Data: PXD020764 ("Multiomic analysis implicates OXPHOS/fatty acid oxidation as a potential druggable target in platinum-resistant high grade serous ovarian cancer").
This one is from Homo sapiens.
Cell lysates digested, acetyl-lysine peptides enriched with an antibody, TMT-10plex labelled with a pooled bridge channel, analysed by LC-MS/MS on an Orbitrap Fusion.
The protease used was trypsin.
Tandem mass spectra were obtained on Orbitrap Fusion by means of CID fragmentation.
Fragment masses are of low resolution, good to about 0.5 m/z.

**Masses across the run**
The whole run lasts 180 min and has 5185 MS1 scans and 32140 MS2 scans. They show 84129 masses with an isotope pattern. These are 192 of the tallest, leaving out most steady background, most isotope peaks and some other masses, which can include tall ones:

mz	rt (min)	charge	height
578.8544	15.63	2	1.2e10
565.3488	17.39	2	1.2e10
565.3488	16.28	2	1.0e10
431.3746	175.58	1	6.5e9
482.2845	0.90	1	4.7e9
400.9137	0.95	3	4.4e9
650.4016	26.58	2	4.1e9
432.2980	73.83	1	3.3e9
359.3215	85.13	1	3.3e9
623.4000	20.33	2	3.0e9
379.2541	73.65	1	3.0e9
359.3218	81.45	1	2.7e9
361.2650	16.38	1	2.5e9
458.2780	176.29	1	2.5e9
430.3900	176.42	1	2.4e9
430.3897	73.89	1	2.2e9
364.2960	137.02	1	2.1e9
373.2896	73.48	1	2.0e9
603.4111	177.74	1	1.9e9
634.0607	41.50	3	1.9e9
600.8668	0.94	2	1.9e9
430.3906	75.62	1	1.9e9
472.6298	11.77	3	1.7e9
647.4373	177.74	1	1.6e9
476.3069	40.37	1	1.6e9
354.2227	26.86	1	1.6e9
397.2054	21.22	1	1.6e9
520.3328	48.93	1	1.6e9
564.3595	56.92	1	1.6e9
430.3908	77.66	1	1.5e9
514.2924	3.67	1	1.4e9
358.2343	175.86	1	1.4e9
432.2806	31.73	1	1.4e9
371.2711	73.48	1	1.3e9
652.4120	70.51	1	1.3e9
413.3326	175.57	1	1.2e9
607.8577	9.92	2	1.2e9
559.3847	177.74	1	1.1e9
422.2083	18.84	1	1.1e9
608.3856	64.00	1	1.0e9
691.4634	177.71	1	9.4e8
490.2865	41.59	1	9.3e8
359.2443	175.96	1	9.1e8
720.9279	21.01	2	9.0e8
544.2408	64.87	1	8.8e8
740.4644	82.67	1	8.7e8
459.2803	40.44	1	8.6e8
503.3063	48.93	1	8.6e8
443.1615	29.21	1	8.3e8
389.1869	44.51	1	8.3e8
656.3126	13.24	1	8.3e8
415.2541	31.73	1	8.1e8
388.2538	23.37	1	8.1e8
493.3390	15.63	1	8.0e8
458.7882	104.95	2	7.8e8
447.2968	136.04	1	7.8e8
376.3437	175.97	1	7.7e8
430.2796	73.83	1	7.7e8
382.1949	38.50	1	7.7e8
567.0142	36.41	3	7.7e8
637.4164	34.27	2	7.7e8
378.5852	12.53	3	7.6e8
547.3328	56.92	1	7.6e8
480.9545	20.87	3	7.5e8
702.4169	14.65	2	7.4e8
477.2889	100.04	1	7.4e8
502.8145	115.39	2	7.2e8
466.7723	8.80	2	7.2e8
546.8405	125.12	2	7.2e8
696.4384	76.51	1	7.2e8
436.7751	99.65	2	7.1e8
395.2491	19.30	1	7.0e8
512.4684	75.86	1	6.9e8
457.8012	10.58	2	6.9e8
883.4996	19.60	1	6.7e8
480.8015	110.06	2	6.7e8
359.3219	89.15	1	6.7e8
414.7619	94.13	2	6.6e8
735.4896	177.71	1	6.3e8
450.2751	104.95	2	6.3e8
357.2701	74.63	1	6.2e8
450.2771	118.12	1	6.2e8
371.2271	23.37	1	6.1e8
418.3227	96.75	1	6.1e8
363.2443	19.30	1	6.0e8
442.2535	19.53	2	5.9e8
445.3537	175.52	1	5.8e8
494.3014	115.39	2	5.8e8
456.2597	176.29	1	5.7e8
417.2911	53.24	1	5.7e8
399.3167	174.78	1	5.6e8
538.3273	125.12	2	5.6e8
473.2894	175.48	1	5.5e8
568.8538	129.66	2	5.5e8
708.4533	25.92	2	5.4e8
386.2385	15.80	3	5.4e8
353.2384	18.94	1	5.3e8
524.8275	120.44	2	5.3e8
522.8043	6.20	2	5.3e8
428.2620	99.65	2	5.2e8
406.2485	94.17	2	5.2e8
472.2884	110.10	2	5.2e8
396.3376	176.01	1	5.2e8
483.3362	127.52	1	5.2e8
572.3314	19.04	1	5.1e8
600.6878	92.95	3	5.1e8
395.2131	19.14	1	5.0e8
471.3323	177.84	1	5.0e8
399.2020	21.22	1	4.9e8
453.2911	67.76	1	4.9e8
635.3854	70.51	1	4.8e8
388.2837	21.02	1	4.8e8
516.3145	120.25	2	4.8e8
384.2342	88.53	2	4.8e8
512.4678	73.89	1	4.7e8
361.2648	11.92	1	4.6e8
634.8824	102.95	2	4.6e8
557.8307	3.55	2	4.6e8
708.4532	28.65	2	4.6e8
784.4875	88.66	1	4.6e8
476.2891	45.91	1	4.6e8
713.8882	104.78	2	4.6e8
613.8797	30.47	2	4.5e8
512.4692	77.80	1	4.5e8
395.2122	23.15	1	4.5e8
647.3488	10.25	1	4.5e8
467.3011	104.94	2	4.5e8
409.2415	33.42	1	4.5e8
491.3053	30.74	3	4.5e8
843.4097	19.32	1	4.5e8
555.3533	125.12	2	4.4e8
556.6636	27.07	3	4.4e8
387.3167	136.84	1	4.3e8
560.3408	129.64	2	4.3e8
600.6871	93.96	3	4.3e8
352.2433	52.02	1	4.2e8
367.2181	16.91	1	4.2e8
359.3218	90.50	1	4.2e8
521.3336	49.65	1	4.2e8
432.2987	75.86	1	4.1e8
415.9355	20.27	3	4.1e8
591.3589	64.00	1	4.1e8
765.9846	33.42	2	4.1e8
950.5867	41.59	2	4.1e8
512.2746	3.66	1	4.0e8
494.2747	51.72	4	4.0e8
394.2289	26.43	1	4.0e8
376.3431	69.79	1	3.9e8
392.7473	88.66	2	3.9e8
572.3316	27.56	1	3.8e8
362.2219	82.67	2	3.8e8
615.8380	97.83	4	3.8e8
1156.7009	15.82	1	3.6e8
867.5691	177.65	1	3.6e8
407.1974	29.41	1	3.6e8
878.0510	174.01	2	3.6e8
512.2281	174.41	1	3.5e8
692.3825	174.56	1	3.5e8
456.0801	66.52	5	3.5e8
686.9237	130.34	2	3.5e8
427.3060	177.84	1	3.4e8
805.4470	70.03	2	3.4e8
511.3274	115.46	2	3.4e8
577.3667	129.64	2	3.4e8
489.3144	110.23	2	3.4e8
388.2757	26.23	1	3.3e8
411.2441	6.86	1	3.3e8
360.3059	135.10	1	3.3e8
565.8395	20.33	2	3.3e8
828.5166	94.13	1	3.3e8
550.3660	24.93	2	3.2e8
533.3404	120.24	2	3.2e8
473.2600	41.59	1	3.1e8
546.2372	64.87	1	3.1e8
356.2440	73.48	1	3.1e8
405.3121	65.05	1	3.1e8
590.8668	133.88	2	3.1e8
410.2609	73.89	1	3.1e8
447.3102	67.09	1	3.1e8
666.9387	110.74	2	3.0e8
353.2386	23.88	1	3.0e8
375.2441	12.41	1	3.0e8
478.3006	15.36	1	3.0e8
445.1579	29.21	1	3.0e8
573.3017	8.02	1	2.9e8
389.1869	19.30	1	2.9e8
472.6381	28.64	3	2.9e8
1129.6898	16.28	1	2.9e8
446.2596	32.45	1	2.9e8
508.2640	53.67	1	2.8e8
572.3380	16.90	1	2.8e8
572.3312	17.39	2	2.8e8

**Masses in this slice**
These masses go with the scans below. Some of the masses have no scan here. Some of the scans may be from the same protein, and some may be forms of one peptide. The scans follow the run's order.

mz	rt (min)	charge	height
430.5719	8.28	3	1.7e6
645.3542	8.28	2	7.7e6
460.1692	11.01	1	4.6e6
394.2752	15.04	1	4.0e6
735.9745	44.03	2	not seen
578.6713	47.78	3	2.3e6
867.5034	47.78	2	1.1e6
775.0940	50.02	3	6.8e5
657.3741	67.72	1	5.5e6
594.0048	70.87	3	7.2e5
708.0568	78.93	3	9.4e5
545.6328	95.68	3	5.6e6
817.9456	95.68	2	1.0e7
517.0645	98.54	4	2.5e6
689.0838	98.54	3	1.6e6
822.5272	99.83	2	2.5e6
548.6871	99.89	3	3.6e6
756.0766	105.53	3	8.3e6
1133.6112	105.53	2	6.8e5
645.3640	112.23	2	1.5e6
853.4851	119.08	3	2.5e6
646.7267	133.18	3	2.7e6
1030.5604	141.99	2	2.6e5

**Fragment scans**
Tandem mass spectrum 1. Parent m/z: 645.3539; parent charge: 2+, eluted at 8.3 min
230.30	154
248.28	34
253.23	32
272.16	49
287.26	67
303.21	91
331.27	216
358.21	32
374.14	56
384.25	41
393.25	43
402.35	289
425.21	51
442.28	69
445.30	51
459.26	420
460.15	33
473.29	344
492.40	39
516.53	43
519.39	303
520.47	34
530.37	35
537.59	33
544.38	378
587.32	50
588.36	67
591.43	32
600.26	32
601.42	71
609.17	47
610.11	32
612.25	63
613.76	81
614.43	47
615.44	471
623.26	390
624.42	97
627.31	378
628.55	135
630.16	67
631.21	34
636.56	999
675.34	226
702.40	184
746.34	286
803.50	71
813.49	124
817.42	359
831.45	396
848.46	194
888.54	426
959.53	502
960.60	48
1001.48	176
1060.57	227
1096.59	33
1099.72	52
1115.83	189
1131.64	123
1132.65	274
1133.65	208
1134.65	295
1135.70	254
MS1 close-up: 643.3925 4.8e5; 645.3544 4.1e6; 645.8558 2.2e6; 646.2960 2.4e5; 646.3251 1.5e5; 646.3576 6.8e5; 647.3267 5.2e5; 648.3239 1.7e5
Best candidate: (+229.16)-TAAAASEK(+42.01)NR, 0.99
Protein: Leydig cell tumor 10 kDa protein homolog (C19orf53, Q9UNZ5)
Assigned peaks:
636.56 p-H2O²⁺
959.53 y9
615.44 b5
888.54 y8
459.26 y3
831.45 b7
544.38 b4
817.42 y7
473.29 b3
402.35 b2
746.34 y6
675.34 y5
331.27 b1
702.40 b6
1001.48 b8
813.49 b7-H2O
303.21 a1
803.50 a7
442.28 y3-NH3
588.36 y4
445.30 a3
272.16 y2-NH3
960.60 y9 M+1
384.25 b2-H2O
460.15 y3 M+1

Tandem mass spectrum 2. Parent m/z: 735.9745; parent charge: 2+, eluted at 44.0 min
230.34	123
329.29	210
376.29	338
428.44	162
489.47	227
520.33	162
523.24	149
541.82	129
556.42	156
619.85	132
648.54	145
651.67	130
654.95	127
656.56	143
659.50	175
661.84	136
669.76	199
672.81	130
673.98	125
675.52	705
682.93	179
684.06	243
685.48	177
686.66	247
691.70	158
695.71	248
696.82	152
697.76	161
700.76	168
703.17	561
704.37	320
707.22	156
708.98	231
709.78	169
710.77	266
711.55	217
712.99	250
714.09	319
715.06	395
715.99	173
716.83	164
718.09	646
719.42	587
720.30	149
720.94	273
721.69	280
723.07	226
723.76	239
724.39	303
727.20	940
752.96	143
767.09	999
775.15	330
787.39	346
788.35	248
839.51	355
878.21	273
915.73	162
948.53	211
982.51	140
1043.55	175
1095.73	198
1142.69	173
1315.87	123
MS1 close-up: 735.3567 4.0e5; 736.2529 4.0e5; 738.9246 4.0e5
Best candidate: (+229.16)-VVQQQK(+42.01)LK(+229.16), 0.99
Protein: Leydig cell tumor 10 kDa protein homolog (C19orf53, Q9UNZ5)
Assigned peaks:
727.20 p-H2O²⁺
787.39 y4
376.29 y1
489.47 y2
329.29 b1
1095.73 b7
659.50 y3
1043.55 y6
1142.69 y7
428.44 b2
915.73 y5
556.42 b3
982.51 b6

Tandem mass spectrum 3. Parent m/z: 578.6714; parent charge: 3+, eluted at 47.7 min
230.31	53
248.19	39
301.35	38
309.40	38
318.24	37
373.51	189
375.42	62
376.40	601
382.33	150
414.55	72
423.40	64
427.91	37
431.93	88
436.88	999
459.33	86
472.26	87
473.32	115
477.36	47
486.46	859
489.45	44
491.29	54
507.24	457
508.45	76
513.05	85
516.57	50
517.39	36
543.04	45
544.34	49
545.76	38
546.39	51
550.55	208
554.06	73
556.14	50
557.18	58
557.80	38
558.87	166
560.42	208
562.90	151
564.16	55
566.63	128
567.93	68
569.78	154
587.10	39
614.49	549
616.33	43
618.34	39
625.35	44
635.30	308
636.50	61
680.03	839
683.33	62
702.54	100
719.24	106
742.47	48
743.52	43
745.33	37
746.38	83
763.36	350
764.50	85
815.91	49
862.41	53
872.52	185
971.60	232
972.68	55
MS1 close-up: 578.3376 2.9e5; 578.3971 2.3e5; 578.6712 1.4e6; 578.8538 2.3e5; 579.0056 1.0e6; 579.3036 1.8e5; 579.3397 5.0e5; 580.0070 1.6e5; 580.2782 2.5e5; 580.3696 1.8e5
Best candidate: (+229.16)-ATTAQK(+42.01)VQQMK(+229.16), 0.99
Protein: Tyrosine-protein phosphatase non-receptor type 2 (PTPN2, P17706)
Assigned peaks:
436.88 b6²⁺
486.46 b7²⁺
680.03 b10²⁺
376.40 y1
614.49 b9²⁺
507.24 y2
763.36 y4
635.30 y3
971.60 b7
550.55 b8²⁺
872.52 b6
382.33 y4²⁺
702.54 b5
431.93 y5²⁺
764.50 y4 M+1
746.38 y4-NH3
972.68 b7 M+1
862.41 y5
616.33 y8²⁺
618.34 y3-NH3
301.35 b1

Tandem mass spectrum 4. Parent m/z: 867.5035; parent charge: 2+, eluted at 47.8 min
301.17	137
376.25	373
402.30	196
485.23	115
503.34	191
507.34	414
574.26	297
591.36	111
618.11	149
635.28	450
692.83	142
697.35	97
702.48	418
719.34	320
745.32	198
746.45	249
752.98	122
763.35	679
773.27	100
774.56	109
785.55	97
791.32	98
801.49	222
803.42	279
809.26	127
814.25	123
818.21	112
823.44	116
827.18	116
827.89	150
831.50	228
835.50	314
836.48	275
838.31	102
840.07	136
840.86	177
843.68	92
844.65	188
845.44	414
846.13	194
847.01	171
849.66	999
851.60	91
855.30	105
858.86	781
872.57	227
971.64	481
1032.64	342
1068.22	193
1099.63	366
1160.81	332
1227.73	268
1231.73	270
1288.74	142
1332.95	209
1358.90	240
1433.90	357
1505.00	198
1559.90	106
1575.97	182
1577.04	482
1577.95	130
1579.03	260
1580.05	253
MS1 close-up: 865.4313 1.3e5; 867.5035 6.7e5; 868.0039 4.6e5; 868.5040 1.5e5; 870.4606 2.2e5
Same neutral mass as scan 3, in a different charge state and at about the same time. Shared peaks include that scan's b1, b5, b6, b7, y1, y2, y3 and y4.
Best candidate: (+229.16)-ATTAQK(+42.01)VQQMK(+229.16), 0.99
Protein: Tyrosine-protein phosphatase non-receptor type 2 (PTPN2, P17706)
Assigned peaks:
858.86 p-H2O²⁺
763.35 y4
971.64 b7
635.28 y3
702.48 b5
507.34 y2
376.25 y1
1099.63 b8
1433.90 y10
1032.64 y6
1160.81 y7
574.26 b4
1231.73 y8
1227.73 b9
746.45 y4-NH3
1358.90 b10
872.57 b6
1332.95 y9
745.32 y4-H2O
402.30 b2
503.34 b3
301.17 b1
485.23 b3-H2O

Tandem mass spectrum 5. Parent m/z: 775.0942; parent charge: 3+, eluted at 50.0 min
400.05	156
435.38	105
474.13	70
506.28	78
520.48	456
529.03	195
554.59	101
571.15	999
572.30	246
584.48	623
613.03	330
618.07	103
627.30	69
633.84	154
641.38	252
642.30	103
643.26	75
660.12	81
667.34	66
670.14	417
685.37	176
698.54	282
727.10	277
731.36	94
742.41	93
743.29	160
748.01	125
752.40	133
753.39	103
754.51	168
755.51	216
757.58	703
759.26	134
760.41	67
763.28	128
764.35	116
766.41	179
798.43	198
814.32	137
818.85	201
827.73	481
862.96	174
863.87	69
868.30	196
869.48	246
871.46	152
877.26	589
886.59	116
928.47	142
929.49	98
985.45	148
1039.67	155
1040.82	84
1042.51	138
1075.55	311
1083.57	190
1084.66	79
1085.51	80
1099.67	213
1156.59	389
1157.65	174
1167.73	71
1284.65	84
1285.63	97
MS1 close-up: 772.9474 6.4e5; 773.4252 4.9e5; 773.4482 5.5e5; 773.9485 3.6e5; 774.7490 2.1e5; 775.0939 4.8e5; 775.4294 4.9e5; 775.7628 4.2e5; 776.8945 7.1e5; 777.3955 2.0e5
Best candidate: (+229.16)-RGEIIAK(+42.01)QGGGGGGGSVPGIER, 0.99
Protein: Heterogeneous nuclear ribonucleoprotein M (HNRNPM, P52272)
Assigned peaks:
571.15 y5
757.58 y7
584.48 b8²⁺
877.26 b17²⁺
827.73 b16²⁺
520.48 b7²⁺
670.14 b11²⁺ or y6
1156.59 y14
613.03 b9²⁺
1075.55 b21²⁺
698.54 b12²⁺
727.10 b13²⁺
641.38 b10²⁺
869.48 b6
755.51 b14²⁺
1099.67 y13
798.43 b5
685.37 b4
1157.65 y14 M+1
400.05 b5²⁺ or y3-NH3
1039.67 b7
871.46 y9
985.45 y11
928.47 y10
1042.51 y12
814.32 y8
763.28 y17²⁺
435.38 b6²⁺
929.49 y10 M+1
1284.65 y15
1040.82 b7 M+1
1167.73 b8
474.13 y4
667.34 b4-H2O

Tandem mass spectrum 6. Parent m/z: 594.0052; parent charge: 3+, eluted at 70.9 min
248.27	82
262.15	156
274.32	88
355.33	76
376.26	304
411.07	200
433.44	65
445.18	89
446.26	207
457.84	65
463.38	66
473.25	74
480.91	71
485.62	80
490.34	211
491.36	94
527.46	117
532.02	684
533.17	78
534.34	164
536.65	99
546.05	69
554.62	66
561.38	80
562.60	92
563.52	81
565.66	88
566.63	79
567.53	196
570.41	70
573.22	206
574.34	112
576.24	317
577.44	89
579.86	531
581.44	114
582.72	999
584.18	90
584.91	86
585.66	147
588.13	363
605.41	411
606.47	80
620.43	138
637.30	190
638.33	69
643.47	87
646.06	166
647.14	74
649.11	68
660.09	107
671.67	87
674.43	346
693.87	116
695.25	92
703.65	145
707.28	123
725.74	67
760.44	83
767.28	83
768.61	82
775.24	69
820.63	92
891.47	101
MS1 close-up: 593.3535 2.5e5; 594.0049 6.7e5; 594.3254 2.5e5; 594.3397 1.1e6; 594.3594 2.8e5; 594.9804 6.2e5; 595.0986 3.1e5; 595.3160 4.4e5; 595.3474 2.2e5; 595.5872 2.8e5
Best candidate: (+229.16)-YSQVLANGLDNK(+229.16), 0.99
Protein: Small ribosomal subunit protein uS13 (RPS18, P62269)
Assigned peaks:
532.02 b8²⁺
605.41 y3
376.26 y1
490.34 y2
446.26 b6²⁺
646.06 b10²⁺
707.28 b4
891.47 b6
491.36 y2 M+1
820.63 b5
445.18 y6²⁺
606.47 y3 M+1
473.25 y2-NH3
480.91 y7²⁺

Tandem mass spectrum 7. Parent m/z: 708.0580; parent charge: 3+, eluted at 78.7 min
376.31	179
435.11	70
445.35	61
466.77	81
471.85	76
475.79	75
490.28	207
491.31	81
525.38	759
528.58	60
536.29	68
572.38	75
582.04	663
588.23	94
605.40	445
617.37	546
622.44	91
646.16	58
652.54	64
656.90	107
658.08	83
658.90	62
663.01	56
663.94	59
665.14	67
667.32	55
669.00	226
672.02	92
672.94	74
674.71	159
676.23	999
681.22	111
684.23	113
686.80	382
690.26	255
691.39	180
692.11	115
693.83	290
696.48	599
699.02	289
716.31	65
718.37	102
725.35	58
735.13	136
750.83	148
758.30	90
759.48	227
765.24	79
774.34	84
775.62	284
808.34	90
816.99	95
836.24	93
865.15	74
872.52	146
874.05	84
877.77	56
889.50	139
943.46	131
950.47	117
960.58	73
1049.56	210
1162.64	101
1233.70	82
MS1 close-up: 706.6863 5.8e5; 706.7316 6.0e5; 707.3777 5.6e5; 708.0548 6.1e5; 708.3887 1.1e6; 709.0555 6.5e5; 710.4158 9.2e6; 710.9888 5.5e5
Against scan 6, the neutral mass is about 342.16 Da heavier. The peaks in common include that scan's y1, y2, y3 and y6²⁺. Moved by the same mass, divided by the ion's charge: scan 6's b4 to 1049.56 (b7 here), b5 to 1162.64 (b8 here), b6 to 1233.70 (b9 here), b6²⁺ to 617.37 (b9²⁺ here), b10²⁺ to 816.99 (b13²⁺ here).
Best candidate: (+229.16)-DGK(+42.01)YSQVLANGLDNK(+229.16), 0.99
Protein: Small ribosomal subunit protein uS13 (RPS18, P62269)
Assigned peaks:
525.38 b7²⁺
582.04 b8²⁺
617.37 b9²⁺
605.40 y3
759.48 b12²⁺
1049.56 b7
490.28 y2
376.31 y1
674.71 b10²⁺
872.52 y6-NH3
889.50 y6
950.47 b6
718.37 y4 or b4-NH3
1162.64 b8
816.99 b13²⁺
874.05 b14²⁺
1233.70 b9
491.31 y2 M+1
471.85 y7-H2O²⁺
572.38 b3
475.79 b6²⁺
865.15 b14-H2O²⁺
960.58 y7
445.35 y6²⁺

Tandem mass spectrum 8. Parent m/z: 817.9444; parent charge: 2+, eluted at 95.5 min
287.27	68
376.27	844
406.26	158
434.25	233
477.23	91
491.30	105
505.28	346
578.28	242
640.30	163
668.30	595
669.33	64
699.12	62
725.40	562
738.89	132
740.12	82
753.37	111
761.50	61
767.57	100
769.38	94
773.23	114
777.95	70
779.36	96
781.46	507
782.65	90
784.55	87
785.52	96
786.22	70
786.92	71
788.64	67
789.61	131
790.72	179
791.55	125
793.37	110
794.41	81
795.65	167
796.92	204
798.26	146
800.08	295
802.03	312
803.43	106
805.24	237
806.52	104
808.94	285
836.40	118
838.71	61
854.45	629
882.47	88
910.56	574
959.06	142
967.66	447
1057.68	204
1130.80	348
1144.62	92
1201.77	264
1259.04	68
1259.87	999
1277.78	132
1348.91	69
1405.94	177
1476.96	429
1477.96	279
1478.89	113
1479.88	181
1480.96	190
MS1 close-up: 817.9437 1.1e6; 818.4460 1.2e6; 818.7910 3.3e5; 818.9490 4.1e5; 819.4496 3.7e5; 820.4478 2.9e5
Best candidate: (+229.16)-GFAYIEFSDK(+229.16), 0.99
Protein: Polyadenylate-binding protein 2 (PABPN1, Q86U42) (or a close relative)
Assigned peaks:
376.27 y1
854.45 y5
668.30 b4
910.56 b6
725.40 y4
781.46 b5
967.66 y6
1130.80 y7
505.28 b3
808.94 p-H2O²⁺
1201.77 y8
578.28 y3
434.25 b2
1057.68 b7
640.30 a4
406.26 a2
836.40 y5-H2O
491.30 y2
1144.62 b8
477.23 a3
782.65 b5 M+1
882.47 a6
1348.91 y9
287.27 b1
669.33 b4 M+1

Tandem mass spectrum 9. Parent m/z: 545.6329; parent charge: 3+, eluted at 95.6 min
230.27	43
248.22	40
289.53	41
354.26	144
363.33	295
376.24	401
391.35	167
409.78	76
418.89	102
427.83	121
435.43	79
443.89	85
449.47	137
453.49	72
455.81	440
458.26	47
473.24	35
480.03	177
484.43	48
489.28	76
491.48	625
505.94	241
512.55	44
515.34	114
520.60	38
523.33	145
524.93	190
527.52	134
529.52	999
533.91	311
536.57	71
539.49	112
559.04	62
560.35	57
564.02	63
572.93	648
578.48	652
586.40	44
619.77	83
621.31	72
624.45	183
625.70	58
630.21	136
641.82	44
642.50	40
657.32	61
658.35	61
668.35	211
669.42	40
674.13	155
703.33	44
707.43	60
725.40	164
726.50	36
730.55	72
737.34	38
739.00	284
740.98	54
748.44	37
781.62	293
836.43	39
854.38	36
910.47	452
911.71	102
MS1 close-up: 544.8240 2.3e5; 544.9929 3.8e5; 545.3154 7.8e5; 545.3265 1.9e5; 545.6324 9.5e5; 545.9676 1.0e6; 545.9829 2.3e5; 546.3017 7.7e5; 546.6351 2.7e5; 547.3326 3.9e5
The same neutral mass as scan 8, at another charge and at about the same time. Shared peaks include scan 8's b4, b6, y1, y2, y3, y4 and y5.
Best candidate: (+229.16)-GFAYIEFSDK(+229.16), 0.99
Protein: Polyadenylate-binding protein 2 (PABPN1, Q86U42) (or a close relative)
Assigned peaks:
529.52 b7²⁺
578.48 y3
572.93 b8²⁺
491.48 y2
910.47 b6
455.81 b6²⁺
376.24 y1
363.33 y4²⁺
668.35 b4
391.35 b5²⁺
725.40 y4
630.21 b9²⁺
427.83 y5²⁺
418.89 y5-H2O²⁺
621.31 b9-H2O²⁺
707.43 y4-H2O
560.35 y3-H2O
484.43 y6²⁺
669.42 b4 M+1
836.43 y5-H2O
726.50 y4 M+1
854.38 y5
473.24 y2-H2O

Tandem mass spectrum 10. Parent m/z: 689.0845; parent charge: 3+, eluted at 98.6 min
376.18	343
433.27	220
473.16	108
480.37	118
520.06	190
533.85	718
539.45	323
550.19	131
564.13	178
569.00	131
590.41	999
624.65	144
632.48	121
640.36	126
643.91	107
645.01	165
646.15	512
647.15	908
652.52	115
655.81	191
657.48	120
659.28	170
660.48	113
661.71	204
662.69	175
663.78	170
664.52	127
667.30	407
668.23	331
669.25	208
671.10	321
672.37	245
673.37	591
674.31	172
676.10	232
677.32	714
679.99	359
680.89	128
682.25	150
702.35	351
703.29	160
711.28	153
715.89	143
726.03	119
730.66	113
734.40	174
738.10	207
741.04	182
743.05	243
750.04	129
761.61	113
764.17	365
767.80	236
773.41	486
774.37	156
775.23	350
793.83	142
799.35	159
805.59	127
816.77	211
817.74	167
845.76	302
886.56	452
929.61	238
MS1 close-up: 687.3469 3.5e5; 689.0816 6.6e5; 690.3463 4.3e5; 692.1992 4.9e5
Best candidate: (+229.16)-HLPPAALHLIAYYK(+229.16), 0.99
Protein: Tyrosine-protein kinase BAZ1B (BAZ1B, Q9UIG0)
Assigned peaks:
590.41 b9²⁺
647.15 b10²⁺
533.85 b8²⁺
773.41 y4
886.56 y5
764.17 b12²⁺
702.35 y3
376.18 y1
539.45 y2
845.76 b13²⁺
929.61 b7
703.29 y3 M+1
774.37 y4 M+1
793.83 y12²⁺
569.00 y7²⁺
480.37 b2

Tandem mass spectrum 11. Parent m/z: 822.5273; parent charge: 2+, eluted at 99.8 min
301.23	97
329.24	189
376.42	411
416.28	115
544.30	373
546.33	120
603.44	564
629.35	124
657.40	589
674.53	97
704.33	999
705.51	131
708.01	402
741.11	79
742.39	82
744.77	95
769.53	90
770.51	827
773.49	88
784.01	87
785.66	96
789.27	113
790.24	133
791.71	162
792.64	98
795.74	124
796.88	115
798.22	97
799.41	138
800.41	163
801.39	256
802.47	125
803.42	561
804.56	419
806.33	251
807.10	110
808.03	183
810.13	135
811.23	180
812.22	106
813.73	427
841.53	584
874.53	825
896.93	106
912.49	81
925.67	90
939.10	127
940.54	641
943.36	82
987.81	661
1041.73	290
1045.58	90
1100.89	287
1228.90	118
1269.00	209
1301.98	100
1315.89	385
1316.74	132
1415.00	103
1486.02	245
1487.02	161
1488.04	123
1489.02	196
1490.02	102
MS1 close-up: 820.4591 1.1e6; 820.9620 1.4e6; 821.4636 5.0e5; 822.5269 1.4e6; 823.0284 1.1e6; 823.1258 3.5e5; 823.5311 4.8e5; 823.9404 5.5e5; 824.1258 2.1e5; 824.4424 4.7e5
Best candidate: (+229.16)-VSQLLAVTGK(+42.01)K(+229.16), 0.99
Protein: Core-binding factor subunit beta (CBFB, Q13951)
Assigned peaks:
704.33 y4
770.51 b5
874.53 y6
987.81 y7
940.54 b7
657.40 b4
841.53 b6
603.44 y3
803.42 y5
813.73 p-H2O²⁺
376.42 y1
1315.89 y10
544.30 b3
1041.73 b8
1100.89 y8
329.24 b1
1316.74 y10 M+1
705.51 y4 M+1
629.35 a4
546.33 y2
1228.90 y9
416.28 b2
301.23 a1

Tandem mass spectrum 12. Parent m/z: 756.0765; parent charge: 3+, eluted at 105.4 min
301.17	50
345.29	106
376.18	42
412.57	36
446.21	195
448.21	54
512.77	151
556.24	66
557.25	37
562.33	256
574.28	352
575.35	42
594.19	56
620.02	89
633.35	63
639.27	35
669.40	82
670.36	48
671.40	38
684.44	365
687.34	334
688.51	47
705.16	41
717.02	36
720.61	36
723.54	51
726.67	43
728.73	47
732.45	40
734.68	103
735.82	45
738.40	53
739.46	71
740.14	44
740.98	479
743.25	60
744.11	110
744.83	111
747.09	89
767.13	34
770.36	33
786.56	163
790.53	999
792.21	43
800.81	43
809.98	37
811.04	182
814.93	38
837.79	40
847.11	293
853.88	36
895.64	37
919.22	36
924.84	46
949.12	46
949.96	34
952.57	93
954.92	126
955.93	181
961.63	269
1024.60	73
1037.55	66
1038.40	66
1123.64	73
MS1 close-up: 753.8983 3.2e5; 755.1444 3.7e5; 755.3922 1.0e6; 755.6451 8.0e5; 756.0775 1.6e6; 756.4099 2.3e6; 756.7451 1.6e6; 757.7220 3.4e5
Best candidate: (+229.16)-APPVDDAEVDELVLQTK(+42.01)R, 0.99
Protein: Tyrosine-protein kinase BAZ1B (BAZ1B, Q9UIG0)
Assigned peaks:
790.53 b13²⁺
740.98 b12²⁺
684.44 b11²⁺
574.28 y4
687.34 y5
847.11 b14²⁺
961.63 b16²⁺
562.33 b9²⁺
446.21 y3
786.56 y6
512.77 b8²⁺
345.29 y2
952.57 b16-H2O²⁺
620.02 b10²⁺
669.40 y5-H2O
1123.64 b9
1024.60 b8
301.17 b1
688.51 y5 M+1
575.35 y4 M+1
895.64 b7

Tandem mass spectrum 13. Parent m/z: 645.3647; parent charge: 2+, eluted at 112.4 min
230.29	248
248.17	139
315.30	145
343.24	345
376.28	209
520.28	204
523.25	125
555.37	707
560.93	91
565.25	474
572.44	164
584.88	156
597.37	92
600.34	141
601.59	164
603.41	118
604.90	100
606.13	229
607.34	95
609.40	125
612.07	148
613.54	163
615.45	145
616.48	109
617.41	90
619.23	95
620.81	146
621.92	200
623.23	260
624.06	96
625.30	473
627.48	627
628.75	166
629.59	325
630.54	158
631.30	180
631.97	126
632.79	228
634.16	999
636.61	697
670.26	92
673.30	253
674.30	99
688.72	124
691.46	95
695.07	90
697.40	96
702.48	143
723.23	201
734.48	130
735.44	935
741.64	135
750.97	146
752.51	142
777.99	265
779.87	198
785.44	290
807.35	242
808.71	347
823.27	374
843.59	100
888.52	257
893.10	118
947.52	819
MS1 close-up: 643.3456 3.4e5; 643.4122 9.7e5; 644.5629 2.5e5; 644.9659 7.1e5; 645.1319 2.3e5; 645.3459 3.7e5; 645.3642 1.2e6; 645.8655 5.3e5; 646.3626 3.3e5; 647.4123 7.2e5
Best candidate: (+229.16)-IPDWFLNR, 0.30
Protein: Small ribosomal subunit protein uS13 (RPS18, P62269), if the peptide is right
Assigned peaks:
735.44 y5
947.52 y7
555.37 b3
636.61 p-H2O²⁺
343.24 b1
888.52 b5
315.30 a1

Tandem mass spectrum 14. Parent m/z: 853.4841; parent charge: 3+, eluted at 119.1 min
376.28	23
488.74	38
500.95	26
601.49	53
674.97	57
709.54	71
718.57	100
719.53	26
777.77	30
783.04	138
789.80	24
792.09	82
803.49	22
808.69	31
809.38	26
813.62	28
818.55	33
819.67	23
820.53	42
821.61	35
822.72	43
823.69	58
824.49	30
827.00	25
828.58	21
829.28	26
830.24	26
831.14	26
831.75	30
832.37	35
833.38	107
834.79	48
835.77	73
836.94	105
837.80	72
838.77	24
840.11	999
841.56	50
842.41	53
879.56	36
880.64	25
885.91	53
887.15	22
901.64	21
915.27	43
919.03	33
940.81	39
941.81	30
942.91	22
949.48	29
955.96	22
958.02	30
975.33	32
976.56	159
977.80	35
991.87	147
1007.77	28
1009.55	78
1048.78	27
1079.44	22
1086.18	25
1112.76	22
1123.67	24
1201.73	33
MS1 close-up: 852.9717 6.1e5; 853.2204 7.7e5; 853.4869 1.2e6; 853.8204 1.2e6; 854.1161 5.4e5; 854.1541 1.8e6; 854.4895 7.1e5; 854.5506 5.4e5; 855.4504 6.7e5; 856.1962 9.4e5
Best candidate: (+229.16)-K(+229.16)LPVGFTFSFPC(+57.02)QQSK(+229.16), 0.99
Protein: Hexokinase-1 (HK1, P19367)
Assigned peaks:
840.11 b11²⁺
976.56 y6
783.04 b10-H2O²⁺
718.57 b9²⁺
792.09 b10²⁺
1201.73 b7
1123.67 y7
376.28 y1
803.49 y11²⁺

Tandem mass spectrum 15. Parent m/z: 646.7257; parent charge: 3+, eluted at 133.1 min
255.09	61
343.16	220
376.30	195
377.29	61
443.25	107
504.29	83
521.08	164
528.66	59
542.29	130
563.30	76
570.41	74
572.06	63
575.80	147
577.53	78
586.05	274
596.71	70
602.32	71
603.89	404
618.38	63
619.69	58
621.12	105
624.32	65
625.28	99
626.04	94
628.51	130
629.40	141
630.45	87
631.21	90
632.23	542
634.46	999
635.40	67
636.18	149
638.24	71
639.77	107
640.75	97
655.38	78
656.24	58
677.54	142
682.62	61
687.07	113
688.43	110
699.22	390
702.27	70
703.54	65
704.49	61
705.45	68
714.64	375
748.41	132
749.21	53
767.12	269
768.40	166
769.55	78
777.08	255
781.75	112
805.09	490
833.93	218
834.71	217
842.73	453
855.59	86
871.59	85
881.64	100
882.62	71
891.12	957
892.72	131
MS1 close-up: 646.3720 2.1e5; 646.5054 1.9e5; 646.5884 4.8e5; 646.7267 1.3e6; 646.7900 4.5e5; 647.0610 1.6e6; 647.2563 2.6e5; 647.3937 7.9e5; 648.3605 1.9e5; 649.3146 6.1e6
Best candidate: (+229.16)-FWRPQLLLLVGNPR, 0.99
Protein: Solute carrier family 12 member 9 (SLC12A9, Q9BXP2)
Assigned peaks:
699.22 b9²⁺
586.05 b7²⁺
777.08 b11²⁺
833.93 b12²⁺
768.40 y7
748.41 b10²⁺
542.29 y5
781.75 y13²⁺
688.43 y12²⁺
443.25 y4
881.64 y8
655.38 y6
769.55 y7 M+1
563.30 b2

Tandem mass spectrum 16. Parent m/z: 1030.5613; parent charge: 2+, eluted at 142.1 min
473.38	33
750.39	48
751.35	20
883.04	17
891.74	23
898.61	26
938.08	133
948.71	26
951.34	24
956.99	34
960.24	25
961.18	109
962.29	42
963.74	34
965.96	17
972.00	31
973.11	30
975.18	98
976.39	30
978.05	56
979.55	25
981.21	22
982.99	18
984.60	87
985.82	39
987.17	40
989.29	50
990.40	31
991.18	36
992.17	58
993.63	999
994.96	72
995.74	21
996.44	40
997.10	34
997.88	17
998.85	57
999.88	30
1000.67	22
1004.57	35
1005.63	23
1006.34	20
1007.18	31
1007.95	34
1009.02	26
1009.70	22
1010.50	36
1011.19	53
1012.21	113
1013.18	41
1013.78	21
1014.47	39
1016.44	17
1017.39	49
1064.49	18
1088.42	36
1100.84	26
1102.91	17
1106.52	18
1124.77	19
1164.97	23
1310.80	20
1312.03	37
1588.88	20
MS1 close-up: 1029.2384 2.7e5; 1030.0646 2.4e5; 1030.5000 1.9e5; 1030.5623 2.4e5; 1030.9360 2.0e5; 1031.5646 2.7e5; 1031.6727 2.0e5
Best candidate: (+229.16)-LEYDFPEK(+42.01)FFPK(+229.16), 0.60
Protein: 3-phosphoinositide-dependent protein kinase 1 (PDPK1, O15530) (or a close relative), if the peptide is right
Assigned peaks:
473.38 y2

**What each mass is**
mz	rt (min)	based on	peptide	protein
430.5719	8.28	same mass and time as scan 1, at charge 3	(+229.16)-TAAAASEK(+42.01)NR	C19orf53
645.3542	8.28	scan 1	(+229.16)-TAAAASEK(+42.01)NR	C19orf53
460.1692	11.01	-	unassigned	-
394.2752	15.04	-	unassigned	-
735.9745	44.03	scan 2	(+229.16)-VVQQQK(+42.01)LK(+229.16)	C19orf53
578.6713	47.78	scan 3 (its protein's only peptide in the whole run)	(+229.16)-ATTAQK(+42.01)VQQMK(+229.16)	PTPN2 (rests on one peptide)
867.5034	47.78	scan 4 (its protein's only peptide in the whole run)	(+229.16)-ATTAQK(+42.01)VQQMK(+229.16)	PTPN2 (rests on one peptide)
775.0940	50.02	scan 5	(+229.16)-RGEIIAK(+42.01)QGGGGGGGSVPGIER	HNRNPM
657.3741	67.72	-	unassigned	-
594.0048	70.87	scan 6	(+229.16)-YSQVLANGLDNK(+229.16)	RPS18
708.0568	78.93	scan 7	(+229.16)-DGK(+42.01)YSQVLANGLDNK(+229.16)	RPS18
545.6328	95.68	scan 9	(+229.16)-GFAYIEFSDK(+229.16)	PABPN1 (or a close relative)
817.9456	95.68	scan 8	(+229.16)-GFAYIEFSDK(+229.16)	PABPN1 (or a close relative)
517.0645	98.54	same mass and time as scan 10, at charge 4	(+229.16)-HLPPAALHLIAYYK(+229.16)	BAZ1B
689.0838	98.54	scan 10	(+229.16)-HLPPAALHLIAYYK(+229.16)	BAZ1B
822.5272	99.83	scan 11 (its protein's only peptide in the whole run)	(+229.16)-VSQLLAVTGK(+42.01)K(+229.16)	CBFB (rests on one peptide)
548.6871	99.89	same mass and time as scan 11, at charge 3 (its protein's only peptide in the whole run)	(+229.16)-VSQLLAVTGK(+42.01)K(+229.16)	CBFB (rests on one peptide)
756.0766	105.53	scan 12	(+229.16)-APPVDDAEVDELVLQTK(+42.01)R	BAZ1B
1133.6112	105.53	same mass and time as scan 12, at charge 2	(+229.16)-APPVDDAEVDELVLQTK(+42.01)R	BAZ1B
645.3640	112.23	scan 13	(+229.16)-IPDWFLNR (only a guess)	RPS18, if the peptide is right
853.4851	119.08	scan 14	(+229.16)-K(+229.16)LPVGFTFSFPC(+57.02)QQSK(+229.16)	HK1
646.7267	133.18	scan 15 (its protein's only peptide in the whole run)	(+229.16)-FWRPQLLLLVGNPR	SLC12A9 (rests on one peptide)
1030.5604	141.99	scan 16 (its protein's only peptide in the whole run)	(+229.16)-LEYDFPEK(+42.01)FFPK(+229.16) (uncertain)	PDPK1 (or a close relative), if the peptide is right (rests on one peptide)

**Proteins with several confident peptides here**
- Scans 1 and 2: 2 peptides of Leydig cell tumor 10 kDa protein homolog (C19orf53, Q9UNZ5). These scans cover residues 18-27 and 43-50 of its 99 residues.
- Scans 6 and 7: 2 peptides of Small ribosomal subunit protein uS13 (RPS18, P62269). These scans cover residues 92-106 of its 152 residues. Scan 13 may belong here too.
- Scans 10 and 12: 2 peptides of Tyrosine-protein kinase BAZ1B (BAZ1B, Q9UIG0). These scans cover residues 470-483 and 1319-1336 of its 1483 residues.